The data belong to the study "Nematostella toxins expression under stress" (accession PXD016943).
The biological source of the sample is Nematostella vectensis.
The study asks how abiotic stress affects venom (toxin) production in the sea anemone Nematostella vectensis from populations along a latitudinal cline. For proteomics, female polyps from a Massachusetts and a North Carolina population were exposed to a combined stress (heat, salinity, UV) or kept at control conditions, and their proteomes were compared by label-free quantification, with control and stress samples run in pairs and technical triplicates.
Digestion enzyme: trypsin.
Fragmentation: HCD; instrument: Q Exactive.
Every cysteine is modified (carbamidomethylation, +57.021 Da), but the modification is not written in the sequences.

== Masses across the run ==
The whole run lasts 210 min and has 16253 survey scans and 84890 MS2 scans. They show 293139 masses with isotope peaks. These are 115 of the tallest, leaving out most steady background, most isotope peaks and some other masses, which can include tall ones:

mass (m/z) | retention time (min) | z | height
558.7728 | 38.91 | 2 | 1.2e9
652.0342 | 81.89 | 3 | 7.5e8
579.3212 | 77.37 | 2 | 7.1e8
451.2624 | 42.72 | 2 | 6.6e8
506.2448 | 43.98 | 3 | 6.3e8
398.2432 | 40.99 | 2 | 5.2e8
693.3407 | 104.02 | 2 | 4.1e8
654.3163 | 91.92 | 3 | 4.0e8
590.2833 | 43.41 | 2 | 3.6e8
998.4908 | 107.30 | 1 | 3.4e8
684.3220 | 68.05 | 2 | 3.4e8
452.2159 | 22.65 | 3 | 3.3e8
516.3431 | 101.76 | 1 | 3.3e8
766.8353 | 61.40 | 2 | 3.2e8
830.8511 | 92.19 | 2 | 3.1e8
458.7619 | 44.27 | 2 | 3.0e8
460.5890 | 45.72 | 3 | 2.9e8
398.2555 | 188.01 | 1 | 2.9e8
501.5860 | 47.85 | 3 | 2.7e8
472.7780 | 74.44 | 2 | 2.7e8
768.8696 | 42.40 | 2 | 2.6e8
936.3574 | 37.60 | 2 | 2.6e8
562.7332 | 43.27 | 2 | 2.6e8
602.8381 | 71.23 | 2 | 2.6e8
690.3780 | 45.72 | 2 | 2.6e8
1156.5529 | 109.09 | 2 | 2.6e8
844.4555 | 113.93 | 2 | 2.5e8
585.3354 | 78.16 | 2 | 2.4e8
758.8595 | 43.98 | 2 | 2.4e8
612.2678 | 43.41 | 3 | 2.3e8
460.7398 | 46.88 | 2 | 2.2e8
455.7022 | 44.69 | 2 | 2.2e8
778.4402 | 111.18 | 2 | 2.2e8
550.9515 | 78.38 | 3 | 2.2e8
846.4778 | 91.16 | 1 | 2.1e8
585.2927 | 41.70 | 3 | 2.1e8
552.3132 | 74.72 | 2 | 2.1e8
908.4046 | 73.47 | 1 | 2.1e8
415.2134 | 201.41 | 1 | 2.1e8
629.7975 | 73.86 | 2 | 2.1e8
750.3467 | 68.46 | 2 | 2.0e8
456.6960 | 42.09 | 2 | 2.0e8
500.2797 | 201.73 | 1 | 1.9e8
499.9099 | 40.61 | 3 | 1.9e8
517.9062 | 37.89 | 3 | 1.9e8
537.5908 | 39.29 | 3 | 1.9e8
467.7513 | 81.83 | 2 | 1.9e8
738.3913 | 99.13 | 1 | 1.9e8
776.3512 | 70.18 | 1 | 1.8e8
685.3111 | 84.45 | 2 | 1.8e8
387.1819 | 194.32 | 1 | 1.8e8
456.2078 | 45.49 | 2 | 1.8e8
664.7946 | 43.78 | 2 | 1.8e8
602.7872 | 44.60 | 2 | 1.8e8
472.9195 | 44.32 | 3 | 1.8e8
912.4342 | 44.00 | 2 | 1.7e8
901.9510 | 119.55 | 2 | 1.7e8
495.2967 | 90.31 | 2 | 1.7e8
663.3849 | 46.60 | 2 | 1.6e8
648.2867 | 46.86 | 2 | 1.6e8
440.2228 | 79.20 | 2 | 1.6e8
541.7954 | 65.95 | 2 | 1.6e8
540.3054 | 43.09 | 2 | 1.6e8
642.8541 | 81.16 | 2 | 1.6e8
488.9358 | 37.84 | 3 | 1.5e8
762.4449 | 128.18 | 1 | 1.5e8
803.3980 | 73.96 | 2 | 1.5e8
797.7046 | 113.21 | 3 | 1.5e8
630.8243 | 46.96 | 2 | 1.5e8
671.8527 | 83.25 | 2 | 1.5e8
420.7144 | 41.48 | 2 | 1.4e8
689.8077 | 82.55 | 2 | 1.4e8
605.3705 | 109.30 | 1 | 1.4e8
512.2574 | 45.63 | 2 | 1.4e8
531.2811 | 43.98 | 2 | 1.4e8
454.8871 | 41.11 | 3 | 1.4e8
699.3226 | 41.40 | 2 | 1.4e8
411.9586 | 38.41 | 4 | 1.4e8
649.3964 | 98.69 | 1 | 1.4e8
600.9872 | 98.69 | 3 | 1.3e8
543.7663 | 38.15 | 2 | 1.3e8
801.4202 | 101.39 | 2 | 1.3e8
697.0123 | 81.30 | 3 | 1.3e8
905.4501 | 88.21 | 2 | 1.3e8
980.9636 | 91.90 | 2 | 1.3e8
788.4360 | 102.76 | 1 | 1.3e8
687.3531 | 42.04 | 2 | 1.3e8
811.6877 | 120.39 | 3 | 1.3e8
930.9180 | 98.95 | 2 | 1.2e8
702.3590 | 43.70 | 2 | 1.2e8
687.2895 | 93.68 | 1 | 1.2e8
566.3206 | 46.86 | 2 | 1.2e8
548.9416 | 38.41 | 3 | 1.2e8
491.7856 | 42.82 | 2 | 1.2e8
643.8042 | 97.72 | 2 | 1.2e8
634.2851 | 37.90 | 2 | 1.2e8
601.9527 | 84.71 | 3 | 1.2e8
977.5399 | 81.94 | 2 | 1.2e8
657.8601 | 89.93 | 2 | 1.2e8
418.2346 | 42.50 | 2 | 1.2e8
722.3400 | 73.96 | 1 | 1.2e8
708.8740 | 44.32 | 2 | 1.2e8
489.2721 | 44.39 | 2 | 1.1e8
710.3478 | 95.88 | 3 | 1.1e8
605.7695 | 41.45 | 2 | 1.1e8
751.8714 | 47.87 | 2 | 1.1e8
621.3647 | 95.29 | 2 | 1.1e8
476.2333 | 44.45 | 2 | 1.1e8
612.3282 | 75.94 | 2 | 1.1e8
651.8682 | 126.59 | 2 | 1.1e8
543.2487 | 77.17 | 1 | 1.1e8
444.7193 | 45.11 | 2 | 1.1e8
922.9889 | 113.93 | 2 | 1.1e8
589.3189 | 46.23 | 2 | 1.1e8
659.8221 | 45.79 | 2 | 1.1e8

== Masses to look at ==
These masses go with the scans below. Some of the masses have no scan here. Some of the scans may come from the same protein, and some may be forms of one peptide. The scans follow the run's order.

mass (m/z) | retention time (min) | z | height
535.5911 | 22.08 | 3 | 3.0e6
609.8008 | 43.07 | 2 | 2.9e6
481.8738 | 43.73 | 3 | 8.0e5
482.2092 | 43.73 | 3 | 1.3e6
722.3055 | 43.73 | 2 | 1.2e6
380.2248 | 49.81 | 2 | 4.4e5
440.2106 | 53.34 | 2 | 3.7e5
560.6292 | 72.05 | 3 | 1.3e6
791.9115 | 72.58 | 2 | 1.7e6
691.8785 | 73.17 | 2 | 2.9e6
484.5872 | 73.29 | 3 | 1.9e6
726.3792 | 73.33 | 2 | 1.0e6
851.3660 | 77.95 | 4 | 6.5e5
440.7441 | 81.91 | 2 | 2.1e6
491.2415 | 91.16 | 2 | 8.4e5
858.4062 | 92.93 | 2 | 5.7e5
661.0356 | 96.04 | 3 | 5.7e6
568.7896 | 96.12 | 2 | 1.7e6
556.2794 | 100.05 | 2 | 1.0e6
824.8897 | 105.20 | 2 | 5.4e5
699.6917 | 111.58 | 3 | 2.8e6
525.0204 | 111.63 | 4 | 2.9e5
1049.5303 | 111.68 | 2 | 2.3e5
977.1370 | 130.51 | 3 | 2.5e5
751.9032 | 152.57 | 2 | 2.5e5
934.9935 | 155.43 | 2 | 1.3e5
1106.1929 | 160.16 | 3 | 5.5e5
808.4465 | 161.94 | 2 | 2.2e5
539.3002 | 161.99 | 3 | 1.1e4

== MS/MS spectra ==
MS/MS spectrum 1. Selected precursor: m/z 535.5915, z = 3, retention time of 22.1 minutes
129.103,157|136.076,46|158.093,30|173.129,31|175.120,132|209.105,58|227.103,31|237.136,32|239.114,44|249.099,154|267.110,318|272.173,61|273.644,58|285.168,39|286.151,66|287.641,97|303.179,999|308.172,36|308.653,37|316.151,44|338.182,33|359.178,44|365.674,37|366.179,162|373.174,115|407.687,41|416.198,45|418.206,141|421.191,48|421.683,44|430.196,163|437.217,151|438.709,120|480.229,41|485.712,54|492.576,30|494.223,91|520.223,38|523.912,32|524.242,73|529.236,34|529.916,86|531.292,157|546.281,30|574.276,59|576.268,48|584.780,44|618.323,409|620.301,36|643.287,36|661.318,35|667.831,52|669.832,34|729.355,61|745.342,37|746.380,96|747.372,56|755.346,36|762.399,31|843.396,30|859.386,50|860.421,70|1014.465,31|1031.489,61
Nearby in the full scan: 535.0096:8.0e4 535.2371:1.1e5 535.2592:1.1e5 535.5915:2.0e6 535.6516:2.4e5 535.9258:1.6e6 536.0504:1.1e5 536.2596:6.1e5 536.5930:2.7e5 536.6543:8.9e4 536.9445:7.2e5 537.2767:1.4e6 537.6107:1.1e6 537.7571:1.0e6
Likeliest peptide: [+42.0106]-SHVAHGNNQSLDQR 99%
Source protein: RNA helicase (NEMVEDRAFT_v1g235676, A7SM49)
Explained peaks:
  158.093 y1-NH3
  175.120 y1
  209.105 int AH
  237.136 int HV
  239.114 a2
  249.099 b2-H2O
  267.110 b2
  285.168 y2-H2O
  286.151 y2-NH3
  287.641 b5²⁺
  303.179 y2
  308.172 int HVA
  316.151 b6²⁺
  338.182 a3
  366.179 b3
  373.174 b7²⁺
  418.206 y3
  421.191 b8-H2O²⁺
  421.683 b8-NH3²⁺
  430.196 b8²⁺
  437.217 b4
  485.712 b9-NH3²⁺
  492.576 y13³⁺
  494.223 b9²⁺
  529.916 precursor-NH3³⁺
  531.292 y4
  546.281 a5
  574.276 b5
  576.268 y10-NH3²⁺
  584.780 y10²⁺
  618.323 y5
  620.301 y11²⁺
  643.287 b12-NH3²⁺
  661.318 y12-NH3²⁺
  669.832 y12²⁺
  729.355 y6-NH3
  745.342 b7
  746.380 y6
  843.396 y7-NH3
  859.386 b8
  860.421 y7
  1014.465 y9-NH3
  1031.489 y9

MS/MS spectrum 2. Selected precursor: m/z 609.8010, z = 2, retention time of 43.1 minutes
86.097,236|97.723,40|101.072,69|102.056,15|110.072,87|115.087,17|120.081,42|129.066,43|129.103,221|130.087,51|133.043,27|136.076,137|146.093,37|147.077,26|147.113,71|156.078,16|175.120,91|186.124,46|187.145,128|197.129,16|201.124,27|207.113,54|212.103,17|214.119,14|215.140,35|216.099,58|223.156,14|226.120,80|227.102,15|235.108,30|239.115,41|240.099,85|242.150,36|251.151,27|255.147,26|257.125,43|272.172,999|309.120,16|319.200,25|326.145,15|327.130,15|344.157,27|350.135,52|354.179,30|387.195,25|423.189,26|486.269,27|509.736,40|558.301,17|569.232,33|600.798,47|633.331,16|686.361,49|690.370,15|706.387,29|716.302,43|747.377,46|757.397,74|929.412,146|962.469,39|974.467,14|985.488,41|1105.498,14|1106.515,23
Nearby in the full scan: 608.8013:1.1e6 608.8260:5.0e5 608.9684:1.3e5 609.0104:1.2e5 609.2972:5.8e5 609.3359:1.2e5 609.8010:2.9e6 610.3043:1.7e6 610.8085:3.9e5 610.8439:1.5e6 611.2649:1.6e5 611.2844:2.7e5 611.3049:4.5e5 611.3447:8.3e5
Likeliest peptide: QQSQNFVDPR 99%
Source protein: RNA helicase (NEMVEDRAFT_v1g235676, A7SM49)
Explained peaks:
  101.072 a1
  120.081 imm(F)
  175.120 y1
  216.099 int QS
  239.115 b2-H2O
  240.099 b2-NH3
  255.147 y2-NH3
  257.125 b2
  272.172 y2
  326.145 b3-H2O
  327.130 b3-NH3
  344.157 b3
  387.195 y3
  486.269 y4
  569.232 b5-NH3
  600.798 precursor-H2O²⁺
  633.331 y5
  716.302 b6-NH3
  747.377 y6
  929.412 b8-H2O
  962.469 y8

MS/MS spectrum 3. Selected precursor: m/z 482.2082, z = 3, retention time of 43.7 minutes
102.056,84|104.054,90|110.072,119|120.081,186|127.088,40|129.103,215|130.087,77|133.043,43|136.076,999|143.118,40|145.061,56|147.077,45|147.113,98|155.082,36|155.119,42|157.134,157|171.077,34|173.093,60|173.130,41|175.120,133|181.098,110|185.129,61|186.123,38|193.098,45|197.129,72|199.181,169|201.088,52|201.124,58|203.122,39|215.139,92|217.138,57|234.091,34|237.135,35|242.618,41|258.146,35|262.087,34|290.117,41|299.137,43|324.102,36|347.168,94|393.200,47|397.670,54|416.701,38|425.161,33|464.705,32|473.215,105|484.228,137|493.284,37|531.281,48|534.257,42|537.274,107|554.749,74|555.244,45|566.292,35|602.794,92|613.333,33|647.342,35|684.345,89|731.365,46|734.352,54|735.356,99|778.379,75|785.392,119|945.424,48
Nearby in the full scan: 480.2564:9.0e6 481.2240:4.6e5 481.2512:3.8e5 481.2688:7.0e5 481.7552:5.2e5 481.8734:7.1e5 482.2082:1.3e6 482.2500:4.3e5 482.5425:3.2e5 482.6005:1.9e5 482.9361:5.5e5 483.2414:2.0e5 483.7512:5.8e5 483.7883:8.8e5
Likeliest peptide: DGYYCTSIHGDR via the M+1 peak 99%
Source protein: RNA helicase (NEMVEDRAFT_v1g235676, A7SM49)
Explained peaks:
  110.072 imm(H)
  133.043 imm(C(cam))
  136.076 imm(Y)
  145.061 a2
  175.120 y1
  242.618 y4²⁺
  347.168 y3
  393.200 y7²⁺
  464.705 y8-NH3²⁺
  473.215 y8²⁺
  484.228 y4
  554.749 y9²⁺
  684.345 y6
  785.392 y7
  945.424 y8

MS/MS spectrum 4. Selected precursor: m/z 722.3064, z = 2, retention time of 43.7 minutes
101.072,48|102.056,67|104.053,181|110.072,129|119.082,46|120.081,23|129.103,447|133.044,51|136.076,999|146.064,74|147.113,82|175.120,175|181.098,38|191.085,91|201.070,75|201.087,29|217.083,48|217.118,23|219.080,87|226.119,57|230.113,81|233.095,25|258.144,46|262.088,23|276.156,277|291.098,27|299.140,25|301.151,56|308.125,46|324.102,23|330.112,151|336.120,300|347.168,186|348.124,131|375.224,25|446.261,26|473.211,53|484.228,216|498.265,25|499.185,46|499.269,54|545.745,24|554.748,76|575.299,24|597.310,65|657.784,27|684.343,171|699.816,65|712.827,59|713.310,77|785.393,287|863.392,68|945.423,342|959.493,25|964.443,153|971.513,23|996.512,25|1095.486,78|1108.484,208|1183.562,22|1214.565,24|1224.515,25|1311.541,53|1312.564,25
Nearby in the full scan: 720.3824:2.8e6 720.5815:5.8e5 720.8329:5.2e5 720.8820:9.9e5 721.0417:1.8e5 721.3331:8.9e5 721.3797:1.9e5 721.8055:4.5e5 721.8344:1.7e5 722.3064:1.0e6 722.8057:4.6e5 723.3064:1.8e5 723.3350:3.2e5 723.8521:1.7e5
Likeliest peptide: DGYYCTSIHGDR 99%
Source protein: RNA helicase (NEMVEDRAFT_v1g235676, A7SM49)
Explained peaks:
  110.072 imm(H)
  133.044 imm(C(cam))
  136.076 imm(Y)
  175.120 y1
  262.088 int CT
  308.125 a3
  324.102 int YC
  336.120 b3
  347.168 y3
  473.211 y8²⁺
  484.228 y4
  499.185 b4
  545.745 y9-H2O²⁺
  554.748 y9²⁺
  597.310 y5
  684.343 y6
  785.393 y7
  945.423 y8
  1108.484 y9
  1311.541 y11-NH3

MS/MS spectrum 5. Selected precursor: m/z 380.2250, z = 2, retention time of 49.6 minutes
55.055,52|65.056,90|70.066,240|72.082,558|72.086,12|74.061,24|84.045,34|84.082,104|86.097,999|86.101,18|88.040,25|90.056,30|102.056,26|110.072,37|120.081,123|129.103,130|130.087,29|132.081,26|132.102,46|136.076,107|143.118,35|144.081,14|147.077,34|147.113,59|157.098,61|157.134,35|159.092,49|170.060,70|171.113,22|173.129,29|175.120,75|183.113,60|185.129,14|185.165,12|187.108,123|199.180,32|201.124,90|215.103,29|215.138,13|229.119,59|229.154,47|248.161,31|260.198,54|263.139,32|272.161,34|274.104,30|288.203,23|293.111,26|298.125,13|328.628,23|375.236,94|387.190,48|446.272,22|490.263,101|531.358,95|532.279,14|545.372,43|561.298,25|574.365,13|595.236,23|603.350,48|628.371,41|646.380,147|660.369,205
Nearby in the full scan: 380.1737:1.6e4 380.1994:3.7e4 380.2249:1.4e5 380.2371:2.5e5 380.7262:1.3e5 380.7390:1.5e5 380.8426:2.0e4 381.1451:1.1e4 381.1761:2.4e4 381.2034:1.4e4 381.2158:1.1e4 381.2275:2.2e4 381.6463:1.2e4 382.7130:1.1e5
Likeliest peptide: VGLDSIR 99%
Source protein: RNA helicase (NEMVEDRAFT_v1g235676, A7SM49)
Explained peaks:
  72.082 imm(V)
  86.097 imm(L/I)
  88.040 imm(D)
  129.103 a2
  143.118 int GL-CO
  157.098 b2
  171.113 int GL
  173.129 int SI-CO
  175.120 y1
  183.113 int SI-H2O
  201.124 int SI
  229.119 int LD
  288.203 y2
  375.236 y3
  490.263 y4
  603.350 y5
  660.369 y6

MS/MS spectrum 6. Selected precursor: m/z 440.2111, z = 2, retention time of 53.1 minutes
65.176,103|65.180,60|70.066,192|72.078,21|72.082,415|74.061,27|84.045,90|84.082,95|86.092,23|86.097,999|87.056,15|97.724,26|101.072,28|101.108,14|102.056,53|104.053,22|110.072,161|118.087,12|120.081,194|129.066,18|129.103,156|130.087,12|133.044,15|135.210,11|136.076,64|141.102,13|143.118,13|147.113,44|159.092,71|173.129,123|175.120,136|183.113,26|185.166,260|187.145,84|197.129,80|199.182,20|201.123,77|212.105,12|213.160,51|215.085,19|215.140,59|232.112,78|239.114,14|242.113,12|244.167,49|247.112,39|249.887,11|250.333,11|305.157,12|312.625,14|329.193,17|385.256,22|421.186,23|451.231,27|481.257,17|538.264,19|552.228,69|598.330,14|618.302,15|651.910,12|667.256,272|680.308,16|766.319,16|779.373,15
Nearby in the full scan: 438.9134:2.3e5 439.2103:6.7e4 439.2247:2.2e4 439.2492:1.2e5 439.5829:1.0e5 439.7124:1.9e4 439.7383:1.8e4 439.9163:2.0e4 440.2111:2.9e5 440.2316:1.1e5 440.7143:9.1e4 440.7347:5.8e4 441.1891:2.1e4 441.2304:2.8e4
Likeliest peptide: LVDMMDR 95%
Source protein: RNA helicase (NEMVEDRAFT_v1g235676, A7SM49)
Explained peaks:
  72.082 imm(V)
  86.097 imm(L/I)
  104.053 imm(M)
  175.120 y1
  185.166 a2
  213.160 b2
  421.186 y3
  552.228 y4
  667.256 y5
  766.319 y6

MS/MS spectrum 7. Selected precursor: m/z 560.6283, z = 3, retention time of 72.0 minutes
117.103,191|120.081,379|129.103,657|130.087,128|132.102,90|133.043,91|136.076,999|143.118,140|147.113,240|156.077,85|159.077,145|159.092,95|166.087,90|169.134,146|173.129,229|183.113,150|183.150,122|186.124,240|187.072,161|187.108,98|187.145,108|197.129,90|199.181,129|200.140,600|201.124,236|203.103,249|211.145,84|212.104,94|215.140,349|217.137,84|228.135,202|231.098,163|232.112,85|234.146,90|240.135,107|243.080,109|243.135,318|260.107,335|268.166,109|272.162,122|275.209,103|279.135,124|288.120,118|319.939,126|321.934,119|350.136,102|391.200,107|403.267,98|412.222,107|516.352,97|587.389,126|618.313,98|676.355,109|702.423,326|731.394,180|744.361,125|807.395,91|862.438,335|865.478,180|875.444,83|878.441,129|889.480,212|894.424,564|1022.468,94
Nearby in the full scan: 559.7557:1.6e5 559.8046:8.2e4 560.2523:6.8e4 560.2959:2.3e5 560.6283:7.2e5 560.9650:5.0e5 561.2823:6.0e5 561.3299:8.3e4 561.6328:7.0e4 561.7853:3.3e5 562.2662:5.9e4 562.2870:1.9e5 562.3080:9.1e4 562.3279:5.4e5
Likeliest peptide: [+43.0058]-GKEGITDAYDAIQKK 70%
Source protein: Tetraspanin (NEMVEDRAFT_v1g236446, A7RLE8), if the peptide is right
Explained peaks:
  129.103 y1-H2O
  130.087 y1-NH3
  136.076 imm(Y)
  147.113 y1
  212.104 b2-NH3
  272.162 int GIT
  275.209 y2
  288.120 int TDA
  350.136 int DAY
  403.267 y3
  516.352 y4
  587.389 y5
  702.423 y6
  744.361 b7
  865.478 y7

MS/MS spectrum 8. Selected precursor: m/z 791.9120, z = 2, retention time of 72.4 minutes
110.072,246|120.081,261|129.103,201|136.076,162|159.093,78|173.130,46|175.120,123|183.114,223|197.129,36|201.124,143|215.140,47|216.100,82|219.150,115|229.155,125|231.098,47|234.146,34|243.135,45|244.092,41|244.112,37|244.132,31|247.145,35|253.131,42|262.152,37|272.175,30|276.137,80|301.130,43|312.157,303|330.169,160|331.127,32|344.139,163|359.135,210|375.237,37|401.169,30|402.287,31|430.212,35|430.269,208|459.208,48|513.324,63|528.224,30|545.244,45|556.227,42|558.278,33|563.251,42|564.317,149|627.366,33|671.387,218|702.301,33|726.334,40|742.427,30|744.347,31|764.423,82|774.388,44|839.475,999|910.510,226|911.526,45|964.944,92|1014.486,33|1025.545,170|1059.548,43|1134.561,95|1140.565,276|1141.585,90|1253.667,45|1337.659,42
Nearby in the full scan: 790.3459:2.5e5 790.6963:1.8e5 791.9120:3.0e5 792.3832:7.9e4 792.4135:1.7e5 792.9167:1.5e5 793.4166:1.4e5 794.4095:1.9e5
Likeliest peptide: VTEIDDAPAPAQLSR 99%
Source protein: Casein kinase substrate phosphoprotein PP28 domain-containing protein (NEMVEDRAFT_v1g237021, A7S8B5)
Explained peaks:
  173.130 a2
  175.120 y1
  183.114 b2-H2O
  201.124 b2
  215.140 int EI-CO
  231.098 int TE
  243.135 int EI
  262.152 y2
  312.157 b3-H2O
  330.169 b3
  375.237 y3
  459.208 int TEID
  558.278 b5
  671.387 y6
  726.334 b7-H2O
  742.427 y7
  744.347 b7
  839.475 y8
  910.510 y9
  1025.545 y10
  1140.565 y11
  1253.667 y12

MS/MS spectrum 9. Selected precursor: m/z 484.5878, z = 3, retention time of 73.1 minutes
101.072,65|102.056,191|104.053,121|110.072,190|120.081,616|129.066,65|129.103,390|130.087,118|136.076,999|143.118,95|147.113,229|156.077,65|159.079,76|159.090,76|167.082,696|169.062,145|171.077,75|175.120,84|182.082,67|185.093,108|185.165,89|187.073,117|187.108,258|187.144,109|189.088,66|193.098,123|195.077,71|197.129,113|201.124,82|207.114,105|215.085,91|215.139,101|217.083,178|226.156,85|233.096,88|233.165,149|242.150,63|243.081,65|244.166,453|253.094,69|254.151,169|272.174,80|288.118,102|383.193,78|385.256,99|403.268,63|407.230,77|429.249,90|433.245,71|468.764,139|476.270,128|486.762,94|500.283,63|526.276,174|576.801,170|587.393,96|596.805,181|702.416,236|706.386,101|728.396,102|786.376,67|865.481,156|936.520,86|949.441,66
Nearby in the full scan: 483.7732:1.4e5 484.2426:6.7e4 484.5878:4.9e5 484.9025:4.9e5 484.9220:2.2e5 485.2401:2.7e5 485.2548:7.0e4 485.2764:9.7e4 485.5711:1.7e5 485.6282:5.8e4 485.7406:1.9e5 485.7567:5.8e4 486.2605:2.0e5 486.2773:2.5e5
Likeliest peptide: EGITDAYDAIQKK 99%
Source protein: Tetraspanin (NEMVEDRAFT_v1g236446, A7RLE8)
Explained peaks:
  101.072 imm(Q)
  102.056 a1
  129.103 y1-H2O
  130.087 y1-NH3
  136.076 imm(Y)
  147.113 y1
  159.079 a2
  169.062 b2-H2O
  187.073 b2
  288.118 int TDA
  383.193 b4-H2O
  385.256 y3-H2O
  403.268 y3
  433.245 y7²⁺
  468.764 y8²⁺
  526.276 y9²⁺
  576.801 y10²⁺
  587.393 y5
  702.416 y6
  865.481 y7
  936.520 y8

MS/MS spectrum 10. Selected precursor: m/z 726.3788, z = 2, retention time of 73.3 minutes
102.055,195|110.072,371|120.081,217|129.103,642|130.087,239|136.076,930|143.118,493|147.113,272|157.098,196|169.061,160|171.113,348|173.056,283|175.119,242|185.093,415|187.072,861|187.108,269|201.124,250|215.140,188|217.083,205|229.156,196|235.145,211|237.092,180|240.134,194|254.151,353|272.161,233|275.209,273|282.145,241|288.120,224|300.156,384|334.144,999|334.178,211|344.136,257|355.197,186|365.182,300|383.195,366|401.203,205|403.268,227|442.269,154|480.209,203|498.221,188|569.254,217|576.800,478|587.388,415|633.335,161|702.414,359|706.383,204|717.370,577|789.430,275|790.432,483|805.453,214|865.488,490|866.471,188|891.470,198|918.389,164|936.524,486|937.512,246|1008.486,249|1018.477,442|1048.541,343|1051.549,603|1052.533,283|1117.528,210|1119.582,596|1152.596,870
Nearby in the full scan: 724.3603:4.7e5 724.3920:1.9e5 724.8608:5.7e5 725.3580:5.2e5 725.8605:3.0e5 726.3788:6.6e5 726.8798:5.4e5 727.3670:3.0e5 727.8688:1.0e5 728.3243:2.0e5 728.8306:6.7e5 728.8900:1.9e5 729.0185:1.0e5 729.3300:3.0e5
Same neutral mass as scan 9, in a different charge state and at about the same time. Recurring here: that scan's b2, y1, y3, y5, y6, y7, y8 and y10²⁺.
Likeliest peptide: EGITDAYDAIQKK 99%
Source protein: Tetraspanin (NEMVEDRAFT_v1g236446, A7RLE8)
Explained peaks:
  102.055 a1
  129.103 y1-H2O
  130.087 y1-NH3
  136.076 imm(Y)
  143.118 int GI-CO
  147.113 y1
  169.061 b2-H2O
  171.113 int GI
  187.072 b2
  215.140 int IT
  217.083 int TD
  272.161 a3
  275.209 y2
  282.145 b3-H2O
  288.120 int TDA
  300.156 b3
  383.195 b4-H2O
  401.203 b4
  403.268 y3
  498.221 b5-H2O
  569.254 b6-H2O
  576.800 y10²⁺
  587.388 y5
  633.335 y11²⁺
  702.414 y6
  717.370 precursor-H2O²⁺
  865.488 y7
  918.389 b9-H2O
  936.524 y8
  1051.549 y9
  1152.596 y10

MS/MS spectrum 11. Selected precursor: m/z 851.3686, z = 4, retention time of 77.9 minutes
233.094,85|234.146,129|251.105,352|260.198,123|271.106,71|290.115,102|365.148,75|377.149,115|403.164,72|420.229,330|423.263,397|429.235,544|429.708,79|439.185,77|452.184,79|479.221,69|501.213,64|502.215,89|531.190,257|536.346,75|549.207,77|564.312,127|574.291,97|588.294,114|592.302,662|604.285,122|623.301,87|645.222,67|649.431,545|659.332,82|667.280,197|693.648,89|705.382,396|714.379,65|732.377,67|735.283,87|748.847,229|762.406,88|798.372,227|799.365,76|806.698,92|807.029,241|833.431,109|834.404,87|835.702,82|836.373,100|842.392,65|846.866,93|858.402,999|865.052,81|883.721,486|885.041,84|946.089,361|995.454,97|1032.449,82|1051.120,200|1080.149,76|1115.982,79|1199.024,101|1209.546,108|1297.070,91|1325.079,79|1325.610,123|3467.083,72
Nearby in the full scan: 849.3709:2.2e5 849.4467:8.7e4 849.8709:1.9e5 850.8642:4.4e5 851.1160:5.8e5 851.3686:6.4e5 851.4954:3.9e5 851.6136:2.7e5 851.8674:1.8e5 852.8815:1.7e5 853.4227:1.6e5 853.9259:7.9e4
Likeliest peptide: YSGGSNWGSSPAGDDRDYGYGQQHPPEDWSK via the M+2 peak 85%; alternatively YSGGSN[+0.9840]WGSSPAGDDRDYGYGQQHPPEDWSK via the M+1 peak 5%
Source protein: RNA helicase (NEMVEDRAFT_v1g235676, A7SM49)
Explained peaks (best match):
  233.094 b2-H2O
  234.146 y2
  251.105 b2
  290.115 b3-H2O
  365.148 b4
  420.229 y3
  429.708 y7²⁺
  439.185 int PPED
  452.184 b5
  549.207 b6-NH3
  735.283 b7-NH3
  806.698 y21³⁺
  807.029 y21³⁺ M+1
  835.702 y22³⁺
  858.402 y7
  883.721 y24³⁺
  995.454 y8
  1209.546 y21²⁺
  1325.079 y24²⁺

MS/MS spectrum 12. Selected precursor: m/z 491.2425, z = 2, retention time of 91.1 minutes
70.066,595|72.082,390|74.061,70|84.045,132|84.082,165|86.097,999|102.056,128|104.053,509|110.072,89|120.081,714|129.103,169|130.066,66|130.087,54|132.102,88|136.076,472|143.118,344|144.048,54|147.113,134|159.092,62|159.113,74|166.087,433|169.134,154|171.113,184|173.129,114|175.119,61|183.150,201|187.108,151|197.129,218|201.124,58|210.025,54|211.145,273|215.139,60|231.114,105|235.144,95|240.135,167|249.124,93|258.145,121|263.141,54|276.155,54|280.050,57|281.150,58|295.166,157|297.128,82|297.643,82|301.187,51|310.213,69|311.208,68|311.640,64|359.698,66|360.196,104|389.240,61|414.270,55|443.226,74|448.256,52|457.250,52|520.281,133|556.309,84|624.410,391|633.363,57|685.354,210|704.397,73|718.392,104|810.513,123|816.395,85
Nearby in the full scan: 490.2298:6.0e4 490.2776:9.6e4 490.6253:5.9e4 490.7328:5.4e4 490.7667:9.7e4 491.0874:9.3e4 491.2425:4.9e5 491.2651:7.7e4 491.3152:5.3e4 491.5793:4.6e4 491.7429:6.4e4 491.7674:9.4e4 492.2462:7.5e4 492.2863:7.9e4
Likeliest peptide: KGADALEMF 60%
Source protein: RNA helicase (NEMVEDRAFT_v1g235676, A7SM49), if the peptide is right
Explained peaks:
  84.045 imm(E-H2O)
  84.082 imm(K-NH3)
  86.097 imm(L/I)
  102.056 imm(E)
  104.053 imm(M)
  120.081 imm(F)
  166.087 y1
  240.135 b3-NH3
  297.128 y2
  443.226 b5
  556.309 b6
  685.354 b7
  816.395 b8

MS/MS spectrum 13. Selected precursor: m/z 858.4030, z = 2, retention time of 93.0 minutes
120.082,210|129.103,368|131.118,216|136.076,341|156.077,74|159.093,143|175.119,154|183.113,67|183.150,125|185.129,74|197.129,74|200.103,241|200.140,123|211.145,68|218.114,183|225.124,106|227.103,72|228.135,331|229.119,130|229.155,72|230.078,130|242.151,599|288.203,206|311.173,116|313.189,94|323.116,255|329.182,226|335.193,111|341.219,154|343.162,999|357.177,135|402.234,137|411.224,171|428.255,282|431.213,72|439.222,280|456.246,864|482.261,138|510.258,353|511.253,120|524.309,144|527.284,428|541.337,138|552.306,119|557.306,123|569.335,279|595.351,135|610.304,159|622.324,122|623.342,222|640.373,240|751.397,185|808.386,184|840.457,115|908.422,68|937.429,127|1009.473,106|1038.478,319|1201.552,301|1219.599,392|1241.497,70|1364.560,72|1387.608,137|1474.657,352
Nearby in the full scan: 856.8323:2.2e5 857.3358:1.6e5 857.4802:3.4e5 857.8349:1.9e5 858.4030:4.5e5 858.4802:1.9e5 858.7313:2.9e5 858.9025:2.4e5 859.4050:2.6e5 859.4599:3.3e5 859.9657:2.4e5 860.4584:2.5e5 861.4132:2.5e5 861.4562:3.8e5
Likeliest peptide: IQSWYTEGETWSTK 99%
Source protein: Dipeptidyl peptidase 3 (dpp3, A7RZW4)
Explained peaks:
  129.103 y1-H2O
  136.076 imm(Y)
  159.093 imm(W)
  225.124 b2-NH3
  242.151 b2
  311.173 b3-H2O
  329.182 b3
  335.193 y3
  622.324 y5
  808.386 y7
  908.422 b7
  937.429 y8
  1038.478 y9
  1201.552 y10
  1387.608 y11
  1474.657 y12

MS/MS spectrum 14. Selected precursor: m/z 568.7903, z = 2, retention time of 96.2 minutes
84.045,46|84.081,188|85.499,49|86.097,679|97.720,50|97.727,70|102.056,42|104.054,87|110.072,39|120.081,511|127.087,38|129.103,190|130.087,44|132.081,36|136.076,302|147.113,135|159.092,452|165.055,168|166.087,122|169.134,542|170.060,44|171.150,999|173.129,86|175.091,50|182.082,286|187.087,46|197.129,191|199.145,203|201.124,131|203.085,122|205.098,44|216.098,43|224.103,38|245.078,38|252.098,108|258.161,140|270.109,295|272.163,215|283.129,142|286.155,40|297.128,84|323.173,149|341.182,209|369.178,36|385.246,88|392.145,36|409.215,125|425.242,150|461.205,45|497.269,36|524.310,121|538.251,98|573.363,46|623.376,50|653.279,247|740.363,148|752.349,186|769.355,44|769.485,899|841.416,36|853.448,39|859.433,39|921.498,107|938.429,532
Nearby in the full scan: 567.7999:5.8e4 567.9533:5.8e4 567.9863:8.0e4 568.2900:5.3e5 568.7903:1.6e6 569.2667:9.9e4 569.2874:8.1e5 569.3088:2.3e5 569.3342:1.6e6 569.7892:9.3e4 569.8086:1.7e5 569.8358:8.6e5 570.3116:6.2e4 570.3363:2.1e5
Likeliest peptide: VVWVDEFDK 99%
Source protein: RNA helicase (NEMVEDRAFT_v1g235676, A7SM49)
Explained peaks:
  84.045 imm(E-H2O)
  84.081 imm(K-NH3)
  102.056 imm(E)
  120.081 imm(F)
  129.103 y1-H2O
  130.087 y1-NH3
  147.113 y1
  159.092 imm(W)
  171.150 a2
  199.145 b2
  392.145 int DEF
  461.205 y7-NH3²⁺
  538.251 y4
  653.279 y5
  752.349 y6
  938.429 y7
Probable second peptide in the scan: DGPVPVIDVVK [z=2] - b3 270.109, b4 369.178, y5 573.363, y7 769.485

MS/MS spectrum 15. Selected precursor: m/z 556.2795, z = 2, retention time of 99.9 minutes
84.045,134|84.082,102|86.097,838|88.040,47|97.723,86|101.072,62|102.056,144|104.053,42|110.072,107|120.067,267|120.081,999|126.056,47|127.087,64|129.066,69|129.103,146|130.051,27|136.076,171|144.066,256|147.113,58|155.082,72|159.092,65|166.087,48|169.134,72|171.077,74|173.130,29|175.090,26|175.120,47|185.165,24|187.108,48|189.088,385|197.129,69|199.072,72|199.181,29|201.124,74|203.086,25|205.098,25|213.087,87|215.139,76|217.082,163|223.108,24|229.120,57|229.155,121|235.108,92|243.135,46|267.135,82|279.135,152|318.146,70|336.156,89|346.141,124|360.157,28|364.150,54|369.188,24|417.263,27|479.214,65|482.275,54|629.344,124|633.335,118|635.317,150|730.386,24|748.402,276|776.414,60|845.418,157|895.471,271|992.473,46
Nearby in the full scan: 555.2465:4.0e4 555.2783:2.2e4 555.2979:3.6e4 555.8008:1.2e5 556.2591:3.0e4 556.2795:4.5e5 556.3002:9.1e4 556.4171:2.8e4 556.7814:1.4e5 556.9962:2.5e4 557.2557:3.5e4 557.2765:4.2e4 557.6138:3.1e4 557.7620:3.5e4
Likeliest peptide: DTFLRPDFT 99%
Source protein: Dipeptidyl peptidase 3 (dpp3, A7RZW4)
Explained peaks:
  86.097 imm(L/I)
  88.040 a1
  102.056 y1-H2O
  120.067 y1
  120.081 imm(F)
  189.088 a2
  199.072 b2-H2O
  213.087 int PD
  217.082 b2
  267.135 y2
  336.156 a3
  346.141 b3-H2O
  360.157 int PDF
  364.150 b3
  369.188 int RPD
  417.263 int FLR
  479.214 y4
  482.275 int LRPD
  633.335 b5
  635.317 y5
  730.386 b6
  748.402 y6
  845.418 b7
  895.471 y7

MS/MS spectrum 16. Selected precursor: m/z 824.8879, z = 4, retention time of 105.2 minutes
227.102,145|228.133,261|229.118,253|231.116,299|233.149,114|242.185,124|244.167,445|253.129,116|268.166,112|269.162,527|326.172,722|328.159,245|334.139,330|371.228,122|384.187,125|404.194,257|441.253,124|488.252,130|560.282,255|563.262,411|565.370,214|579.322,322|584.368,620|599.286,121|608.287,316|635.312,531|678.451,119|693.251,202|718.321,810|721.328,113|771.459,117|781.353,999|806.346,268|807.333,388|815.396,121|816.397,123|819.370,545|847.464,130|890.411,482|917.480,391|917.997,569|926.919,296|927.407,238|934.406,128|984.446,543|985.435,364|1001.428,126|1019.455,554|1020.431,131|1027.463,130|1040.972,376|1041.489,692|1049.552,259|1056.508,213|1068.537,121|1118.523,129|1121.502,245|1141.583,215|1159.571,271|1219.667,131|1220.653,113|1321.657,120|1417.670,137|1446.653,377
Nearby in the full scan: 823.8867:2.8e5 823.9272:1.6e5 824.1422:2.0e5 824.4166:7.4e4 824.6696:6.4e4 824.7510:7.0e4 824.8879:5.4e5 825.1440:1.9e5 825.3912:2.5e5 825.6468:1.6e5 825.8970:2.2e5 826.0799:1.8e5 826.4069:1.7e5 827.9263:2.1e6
Likeliest peptide: DLFASHNTGINFEKYDDIPVEATGQECPK via the M+1 peak 70%; alternatively DLFASHNTGIN[+0.9840]FEKYDDIPVEATGQECPK 15%
Source protein: RNA helicase (NEMVEDRAFT_v1g235676, A7SM49)
Explained peaks (best match):
  229.118 b2
  244.167 y2
  326.172 int DIP
  404.194 y3
  599.286 y11-H2O²⁺
  608.287 y11²⁺
  718.321 y6
  819.370 y7
  890.411 y8
  926.919 b16²⁺
  984.446 b17²⁺
  1001.428 y9-H2O
  1019.455 y9
  1040.972 b18²⁺
  1056.508 b10
  1118.523 y10
  1446.653 b13

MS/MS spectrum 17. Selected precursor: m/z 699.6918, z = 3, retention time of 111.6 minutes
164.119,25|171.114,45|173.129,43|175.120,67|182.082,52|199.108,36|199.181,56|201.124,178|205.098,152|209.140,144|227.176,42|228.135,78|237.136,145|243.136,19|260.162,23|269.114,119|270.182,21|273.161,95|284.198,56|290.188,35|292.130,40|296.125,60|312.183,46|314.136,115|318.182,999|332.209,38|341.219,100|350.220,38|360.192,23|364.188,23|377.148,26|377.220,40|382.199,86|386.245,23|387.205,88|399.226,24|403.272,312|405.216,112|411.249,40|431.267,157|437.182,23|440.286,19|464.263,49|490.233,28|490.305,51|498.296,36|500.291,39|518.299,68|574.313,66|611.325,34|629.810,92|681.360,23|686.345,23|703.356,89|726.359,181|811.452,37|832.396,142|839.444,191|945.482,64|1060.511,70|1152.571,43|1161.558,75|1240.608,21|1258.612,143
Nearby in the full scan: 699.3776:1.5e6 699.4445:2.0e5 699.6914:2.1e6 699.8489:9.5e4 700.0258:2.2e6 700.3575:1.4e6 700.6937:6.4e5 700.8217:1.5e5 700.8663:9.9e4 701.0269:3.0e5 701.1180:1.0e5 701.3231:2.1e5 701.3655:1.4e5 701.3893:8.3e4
Likeliest peptide: HVINFDLPTDIEEYVHR 99%
Source protein: RNA helicase (NEMVEDRAFT_v1g235676, A7SM49)
Explained peaks:
  175.120 y1
  209.140 a2
  237.136 b2
  296.125 int PTD-H2O
  312.183 y2
  314.136 int PTD
  332.209 b3-H2O
  350.220 b3
  377.148 int NFD
  411.249 y3
  464.263 b4
  490.233 int INFD
  574.313 y4
  629.810 y10²⁺
  686.345 y11²⁺
  703.356 y5
  726.359 b6
  811.452 a7
  832.396 y6
  839.444 b7
  945.482 y7
  1060.511 y8
  1152.571 b10
  1161.558 y9
  1240.608 y10-H2O
  1258.612 y10

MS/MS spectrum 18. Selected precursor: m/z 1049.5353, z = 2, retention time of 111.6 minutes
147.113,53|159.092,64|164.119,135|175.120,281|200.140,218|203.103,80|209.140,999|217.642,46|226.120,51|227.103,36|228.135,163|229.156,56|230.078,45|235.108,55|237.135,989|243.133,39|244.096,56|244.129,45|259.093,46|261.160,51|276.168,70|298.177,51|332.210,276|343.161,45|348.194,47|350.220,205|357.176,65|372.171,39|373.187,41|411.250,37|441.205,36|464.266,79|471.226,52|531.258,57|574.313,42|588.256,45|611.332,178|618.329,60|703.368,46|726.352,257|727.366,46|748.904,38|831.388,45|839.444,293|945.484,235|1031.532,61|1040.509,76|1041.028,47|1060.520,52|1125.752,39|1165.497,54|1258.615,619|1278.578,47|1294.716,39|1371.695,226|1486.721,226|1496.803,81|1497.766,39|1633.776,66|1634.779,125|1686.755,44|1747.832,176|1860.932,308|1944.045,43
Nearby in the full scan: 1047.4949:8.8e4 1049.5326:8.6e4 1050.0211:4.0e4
Likeliest peptide: HVINFDLPTDIEEYVHR via the M+1 peak 99%
Source protein: RNA helicase (NEMVEDRAFT_v1g235676, A7SM49)
Explained peaks:
  175.120 y1
  200.140 int IN-CO
  209.140 a2
  228.135 int IN
  237.135 b2
  243.133 int IE
  259.093 int EE
  332.210 b3-H2O
  350.220 b3
  411.250 y3
  464.266 b4
  574.313 y4
  611.332 b5
  726.352 b6
  839.444 b7
  945.484 y7
  1040.509 precursor-NH3²⁺
  1060.520 y8
  1258.615 y10
  1371.695 y11
  1486.721 y12
  1633.776 y13
  1634.779 y13 M+1
  1747.832 y14
  1860.932 y15

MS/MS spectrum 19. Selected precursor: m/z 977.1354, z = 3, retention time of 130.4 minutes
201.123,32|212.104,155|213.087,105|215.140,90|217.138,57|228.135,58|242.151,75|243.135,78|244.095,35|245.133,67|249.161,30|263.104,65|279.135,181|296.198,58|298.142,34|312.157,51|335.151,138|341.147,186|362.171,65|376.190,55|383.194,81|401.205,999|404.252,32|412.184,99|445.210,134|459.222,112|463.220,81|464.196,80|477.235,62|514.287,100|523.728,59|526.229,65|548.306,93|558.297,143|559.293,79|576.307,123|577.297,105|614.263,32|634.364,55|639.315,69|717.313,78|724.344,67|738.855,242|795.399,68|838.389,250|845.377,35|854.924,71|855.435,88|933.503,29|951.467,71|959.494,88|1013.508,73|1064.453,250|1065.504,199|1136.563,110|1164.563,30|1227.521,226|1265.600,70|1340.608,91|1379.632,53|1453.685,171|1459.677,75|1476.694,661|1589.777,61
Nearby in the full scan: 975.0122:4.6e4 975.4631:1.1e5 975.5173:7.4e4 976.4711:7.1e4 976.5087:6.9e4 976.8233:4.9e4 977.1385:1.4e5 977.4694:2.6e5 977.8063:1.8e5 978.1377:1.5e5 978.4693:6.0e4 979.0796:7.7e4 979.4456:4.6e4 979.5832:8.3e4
Likeliest peptide: [+42.0106]-AESDFDKTQYIIPNEANINFLECR 99%
Source protein: Dipeptidyl peptidase 3 (dpp3, A7RZW4)
Explained peaks:
  212.104 int PN
  215.140 int LE-CO
  228.135 int NI
  243.135 int LE
  244.095 int NE
  263.104 int DF
  335.151 y2
  341.147 int PNE
  412.184 int PNEA
  464.196 y3
  523.728 b9-H2O²⁺
  526.229 int PNEAN
  614.263 b10²⁺
  639.315 int PNEANI
  724.344 y5
  738.855 y12²⁺
  795.399 y13²⁺
  838.389 y6
  951.467 y7
  1064.453 b9
  1065.504 y8
  1136.563 y9
  1227.521 b10
  1265.600 y10
  1340.608 b11
  1379.632 y11
  1453.685 b12
  1459.677 y12-NH3
  1476.694 y12
  1589.777 y13

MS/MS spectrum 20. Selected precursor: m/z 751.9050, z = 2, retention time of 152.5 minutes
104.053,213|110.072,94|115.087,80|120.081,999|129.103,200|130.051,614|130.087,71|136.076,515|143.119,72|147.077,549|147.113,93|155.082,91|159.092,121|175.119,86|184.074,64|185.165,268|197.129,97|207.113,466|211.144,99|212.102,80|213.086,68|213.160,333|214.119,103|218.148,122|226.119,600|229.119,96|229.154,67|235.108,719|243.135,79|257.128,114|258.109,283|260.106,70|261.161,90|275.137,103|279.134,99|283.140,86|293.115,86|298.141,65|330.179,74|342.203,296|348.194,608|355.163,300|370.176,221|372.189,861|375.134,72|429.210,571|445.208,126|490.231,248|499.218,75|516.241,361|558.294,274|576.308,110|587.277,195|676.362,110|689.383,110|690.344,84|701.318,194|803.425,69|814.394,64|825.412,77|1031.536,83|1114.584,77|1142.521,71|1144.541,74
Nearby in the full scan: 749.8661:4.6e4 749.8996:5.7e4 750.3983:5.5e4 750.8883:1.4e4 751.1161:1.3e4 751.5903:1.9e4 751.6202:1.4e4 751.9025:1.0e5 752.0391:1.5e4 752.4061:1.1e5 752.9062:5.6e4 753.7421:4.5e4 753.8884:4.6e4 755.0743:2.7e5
Likeliest peptide: SFLLDLLNASGPQQ 99%
Source protein: RNA helicase (NEMVEDRAFT_v1g235676, A7SM49)
Explained peaks:
  120.081 imm(F)
  130.051 y1-NH3
  147.077 y1
  155.082 int GP
  207.113 a2
  226.119 int PQ
  229.119 int LD
  235.108 b2
  258.109 y2-NH3
  261.161 int FL
  275.137 y2
  283.140 int GPQ
  330.179 b3-H2O
  342.203 int LLD
  348.194 b3
  355.163 y3-NH3
  370.176 int SGPQ
  372.189 y3
  429.210 y4
  499.218 y5-NH3
  516.241 y5
  558.294 b5-H2O
  576.308 b5
  587.277 y6
  689.383 b6
  701.318 y7
  814.394 y8
  1114.584 b11-NH3

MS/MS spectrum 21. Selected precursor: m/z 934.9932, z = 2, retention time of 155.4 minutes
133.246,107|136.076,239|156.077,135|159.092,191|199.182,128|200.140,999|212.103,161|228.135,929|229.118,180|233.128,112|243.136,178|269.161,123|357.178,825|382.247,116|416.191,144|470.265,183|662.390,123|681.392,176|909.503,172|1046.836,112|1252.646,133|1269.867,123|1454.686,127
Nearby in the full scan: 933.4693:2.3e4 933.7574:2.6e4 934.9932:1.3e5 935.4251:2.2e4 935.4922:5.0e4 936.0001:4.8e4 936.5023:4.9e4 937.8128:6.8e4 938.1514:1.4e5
Likeliest peptide: NIELFEDVDLGEILLH 99%
Source protein: RNA helicase (NEMVEDRAFT_v1g235676, A7SM49)
Explained peaks:
  156.077 y1
  200.140 a2
  228.135 b2
  229.118 int DL
  243.136 int IE
  269.161 y2
  357.178 b3
  382.247 y3
  470.265 b4
  681.392 y6
  909.503 y8
  1252.646 y11

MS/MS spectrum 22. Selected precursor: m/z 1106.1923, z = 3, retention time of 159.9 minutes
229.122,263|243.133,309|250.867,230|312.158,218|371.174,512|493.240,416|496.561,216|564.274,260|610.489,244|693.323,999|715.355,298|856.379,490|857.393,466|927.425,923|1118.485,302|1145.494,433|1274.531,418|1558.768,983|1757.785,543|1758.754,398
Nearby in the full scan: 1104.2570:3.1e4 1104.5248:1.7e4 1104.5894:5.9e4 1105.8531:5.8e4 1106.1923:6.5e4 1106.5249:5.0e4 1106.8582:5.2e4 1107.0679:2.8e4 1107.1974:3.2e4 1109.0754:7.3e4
Likeliest peptide: ELMDILEESKQEIPSWLESMAYEASSGSR via the M+1 peak 90%
Source protein: RNA helicase (NEMVEDRAFT_v1g235676, A7SM49)
Explained peaks:
  243.133 b2
  371.174 int PSW
  493.240 y5
  564.274 y6
  693.323 y7
  856.379 y8
  927.425 y9
  1145.494 y11
  1274.531 y12
  1558.768 b13
  1757.785 y16

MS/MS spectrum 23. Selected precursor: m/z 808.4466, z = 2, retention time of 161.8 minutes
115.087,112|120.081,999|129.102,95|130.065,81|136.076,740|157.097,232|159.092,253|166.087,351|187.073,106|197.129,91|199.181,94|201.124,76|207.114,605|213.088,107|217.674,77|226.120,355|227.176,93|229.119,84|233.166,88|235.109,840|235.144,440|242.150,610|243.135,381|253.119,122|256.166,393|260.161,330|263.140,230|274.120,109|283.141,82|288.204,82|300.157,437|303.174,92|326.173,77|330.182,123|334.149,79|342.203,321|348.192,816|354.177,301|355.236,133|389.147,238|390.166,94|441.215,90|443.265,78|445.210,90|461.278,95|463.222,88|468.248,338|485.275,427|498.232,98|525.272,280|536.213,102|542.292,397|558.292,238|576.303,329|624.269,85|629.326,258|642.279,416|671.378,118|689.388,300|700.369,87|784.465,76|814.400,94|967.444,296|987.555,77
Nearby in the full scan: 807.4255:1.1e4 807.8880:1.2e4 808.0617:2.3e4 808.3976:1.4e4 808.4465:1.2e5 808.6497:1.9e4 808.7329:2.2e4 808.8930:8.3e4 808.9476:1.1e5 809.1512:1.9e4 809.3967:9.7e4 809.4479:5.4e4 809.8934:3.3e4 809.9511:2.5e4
Compared with scan 20, this peptide measures about 113.08 Da heavier. Shared peaks include that scan's b2, b3, b5 and b6. Shifted by that mass: scan 20's y1 to 260.161 (y2 here), y3 to 485.275 (y4 here), y4 to 542.292 (y5 here), y5 to 629.326 (y6 here), y6 to 700.369 (y7 here).
Likeliest peptide: SFLLDLLNASGPQQL 99%
Source protein: RNA helicase (NEMVEDRAFT_v1g235676, A7SM49)
Explained peaks:
  120.081 imm(F)
  199.181 int LL-CO
  201.124 int LD-CO
  207.114 a2
  226.120 int PQ
  227.176 int LL
  229.119 int LD
  235.109 b2
  242.150 y2-H2O
  243.135 y2-NH3
  260.161 y2
  283.141 int GPQ
  330.182 b3-H2O
  342.203 int LLD
  348.192 b3
  354.177 int PQQ
  443.265 b4-H2O
  461.278 b4
  468.248 y4-NH3
  485.275 y4
  525.272 y5-NH3
  542.292 y5
  558.292 b5-H2O
  576.303 b5
  629.326 y6
  671.378 b6-H2O
  689.388 b6
  700.369 y7
  784.465 b7-H2O
  814.400 y8
  987.555 b9

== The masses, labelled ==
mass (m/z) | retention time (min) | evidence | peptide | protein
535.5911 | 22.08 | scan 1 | [+42.0106]-SHVAHGNNQSLDQR | RNA helicase (A7SM49)
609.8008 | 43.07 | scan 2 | QQSQNFVDPR | RNA helicase (A7SM49)
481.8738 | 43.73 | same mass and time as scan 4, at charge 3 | DGYYCTSIHGDR | RNA helicase (A7SM49)
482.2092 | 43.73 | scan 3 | DGYYCTSIHGDR via the M+1 peak | RNA helicase (A7SM49)
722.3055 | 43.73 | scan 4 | DGYYCTSIHGDR | RNA helicase (A7SM49)
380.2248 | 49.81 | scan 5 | VGLDSIR | RNA helicase (A7SM49)
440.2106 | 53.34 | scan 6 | LVDMMDR | RNA helicase (A7SM49)
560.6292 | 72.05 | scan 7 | [+43.0058]-GKEGITDAYDAIQKK (uncertain) | Tetraspanin (A7RLE8), if the peptide is right
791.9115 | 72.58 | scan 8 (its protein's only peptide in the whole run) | VTEIDDAPAPAQLSR | Casein kinase substrate phosphoprotein PP28 domain-containing protein (A7S8B5) (rests on one peptide)
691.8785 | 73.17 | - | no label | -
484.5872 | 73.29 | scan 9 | EGITDAYDAIQKK | Tetraspanin (A7RLE8)
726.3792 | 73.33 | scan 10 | EGITDAYDAIQKK | Tetraspanin (A7RLE8)
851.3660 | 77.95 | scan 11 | YSGGSNWGSSPAGDDRDYGYGQQHPPEDWSK via the M+2 peak | RNA helicase (A7SM49)
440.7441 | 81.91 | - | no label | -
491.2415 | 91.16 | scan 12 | KGADALEMF (uncertain) | RNA helicase (A7SM49), if the peptide is right
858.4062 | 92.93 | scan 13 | IQSWYTEGETWSTK | dpp3
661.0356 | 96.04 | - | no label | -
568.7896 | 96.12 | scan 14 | VVWVDEFDK | RNA helicase (A7SM49)
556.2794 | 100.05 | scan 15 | DTFLRPDFT | dpp3
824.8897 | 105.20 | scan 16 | DLFASHNTGINFEKYDDIPVEATGQECPK via the M+1 peak (uncertain) | RNA helicase (A7SM49)
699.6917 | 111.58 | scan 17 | HVINFDLPTDIEEYVHR | RNA helicase (A7SM49)
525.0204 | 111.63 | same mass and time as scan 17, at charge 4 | HVINFDLPTDIEEYVHR | RNA helicase (A7SM49)
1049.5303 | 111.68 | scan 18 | HVINFDLPTDIEEYVHR via the M+1 peak | RNA helicase (A7SM49)
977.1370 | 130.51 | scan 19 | [+42.0106]-AESDFDKTQYIIPNEANINFLECR | dpp3
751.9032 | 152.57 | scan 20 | SFLLDLLNASGPQQ | RNA helicase (A7SM49)
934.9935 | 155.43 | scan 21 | NIELFEDVDLGEILLH | RNA helicase (A7SM49)
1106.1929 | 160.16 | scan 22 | ELMDILEESKQEIPSWLESMAYEASSGSR via the M+1 peak | RNA helicase (A7SM49)
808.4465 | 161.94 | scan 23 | SFLLDLLNASGPQQL | RNA helicase (A7SM49)
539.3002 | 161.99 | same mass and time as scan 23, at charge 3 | SFLLDLLNASGPQQL | RNA helicase (A7SM49)

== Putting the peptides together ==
- Scans 1, 2, 3, 4, 5, 6, 11, 14, 16, 17, 18, 20, 21, 22 and 23: 13 peptides of RNA helicase (NEMVEDRAFT_v1g235676, A7SM49). These scans cover residues 2-15, 52-61, 120-150, 161-205, 335-341, 344-350, 427-435, 437-451, 472-483, 520-536 and 563-591 of its 669 residues. Scan 12 may belong here too.
- Scans 13, 15 and 19: 3 peptides of Dipeptidyl peptidase 3 (dpp3, A7RZW4). These scans cover residues 2-25, 377-385 and 494-507 of its 729 residues.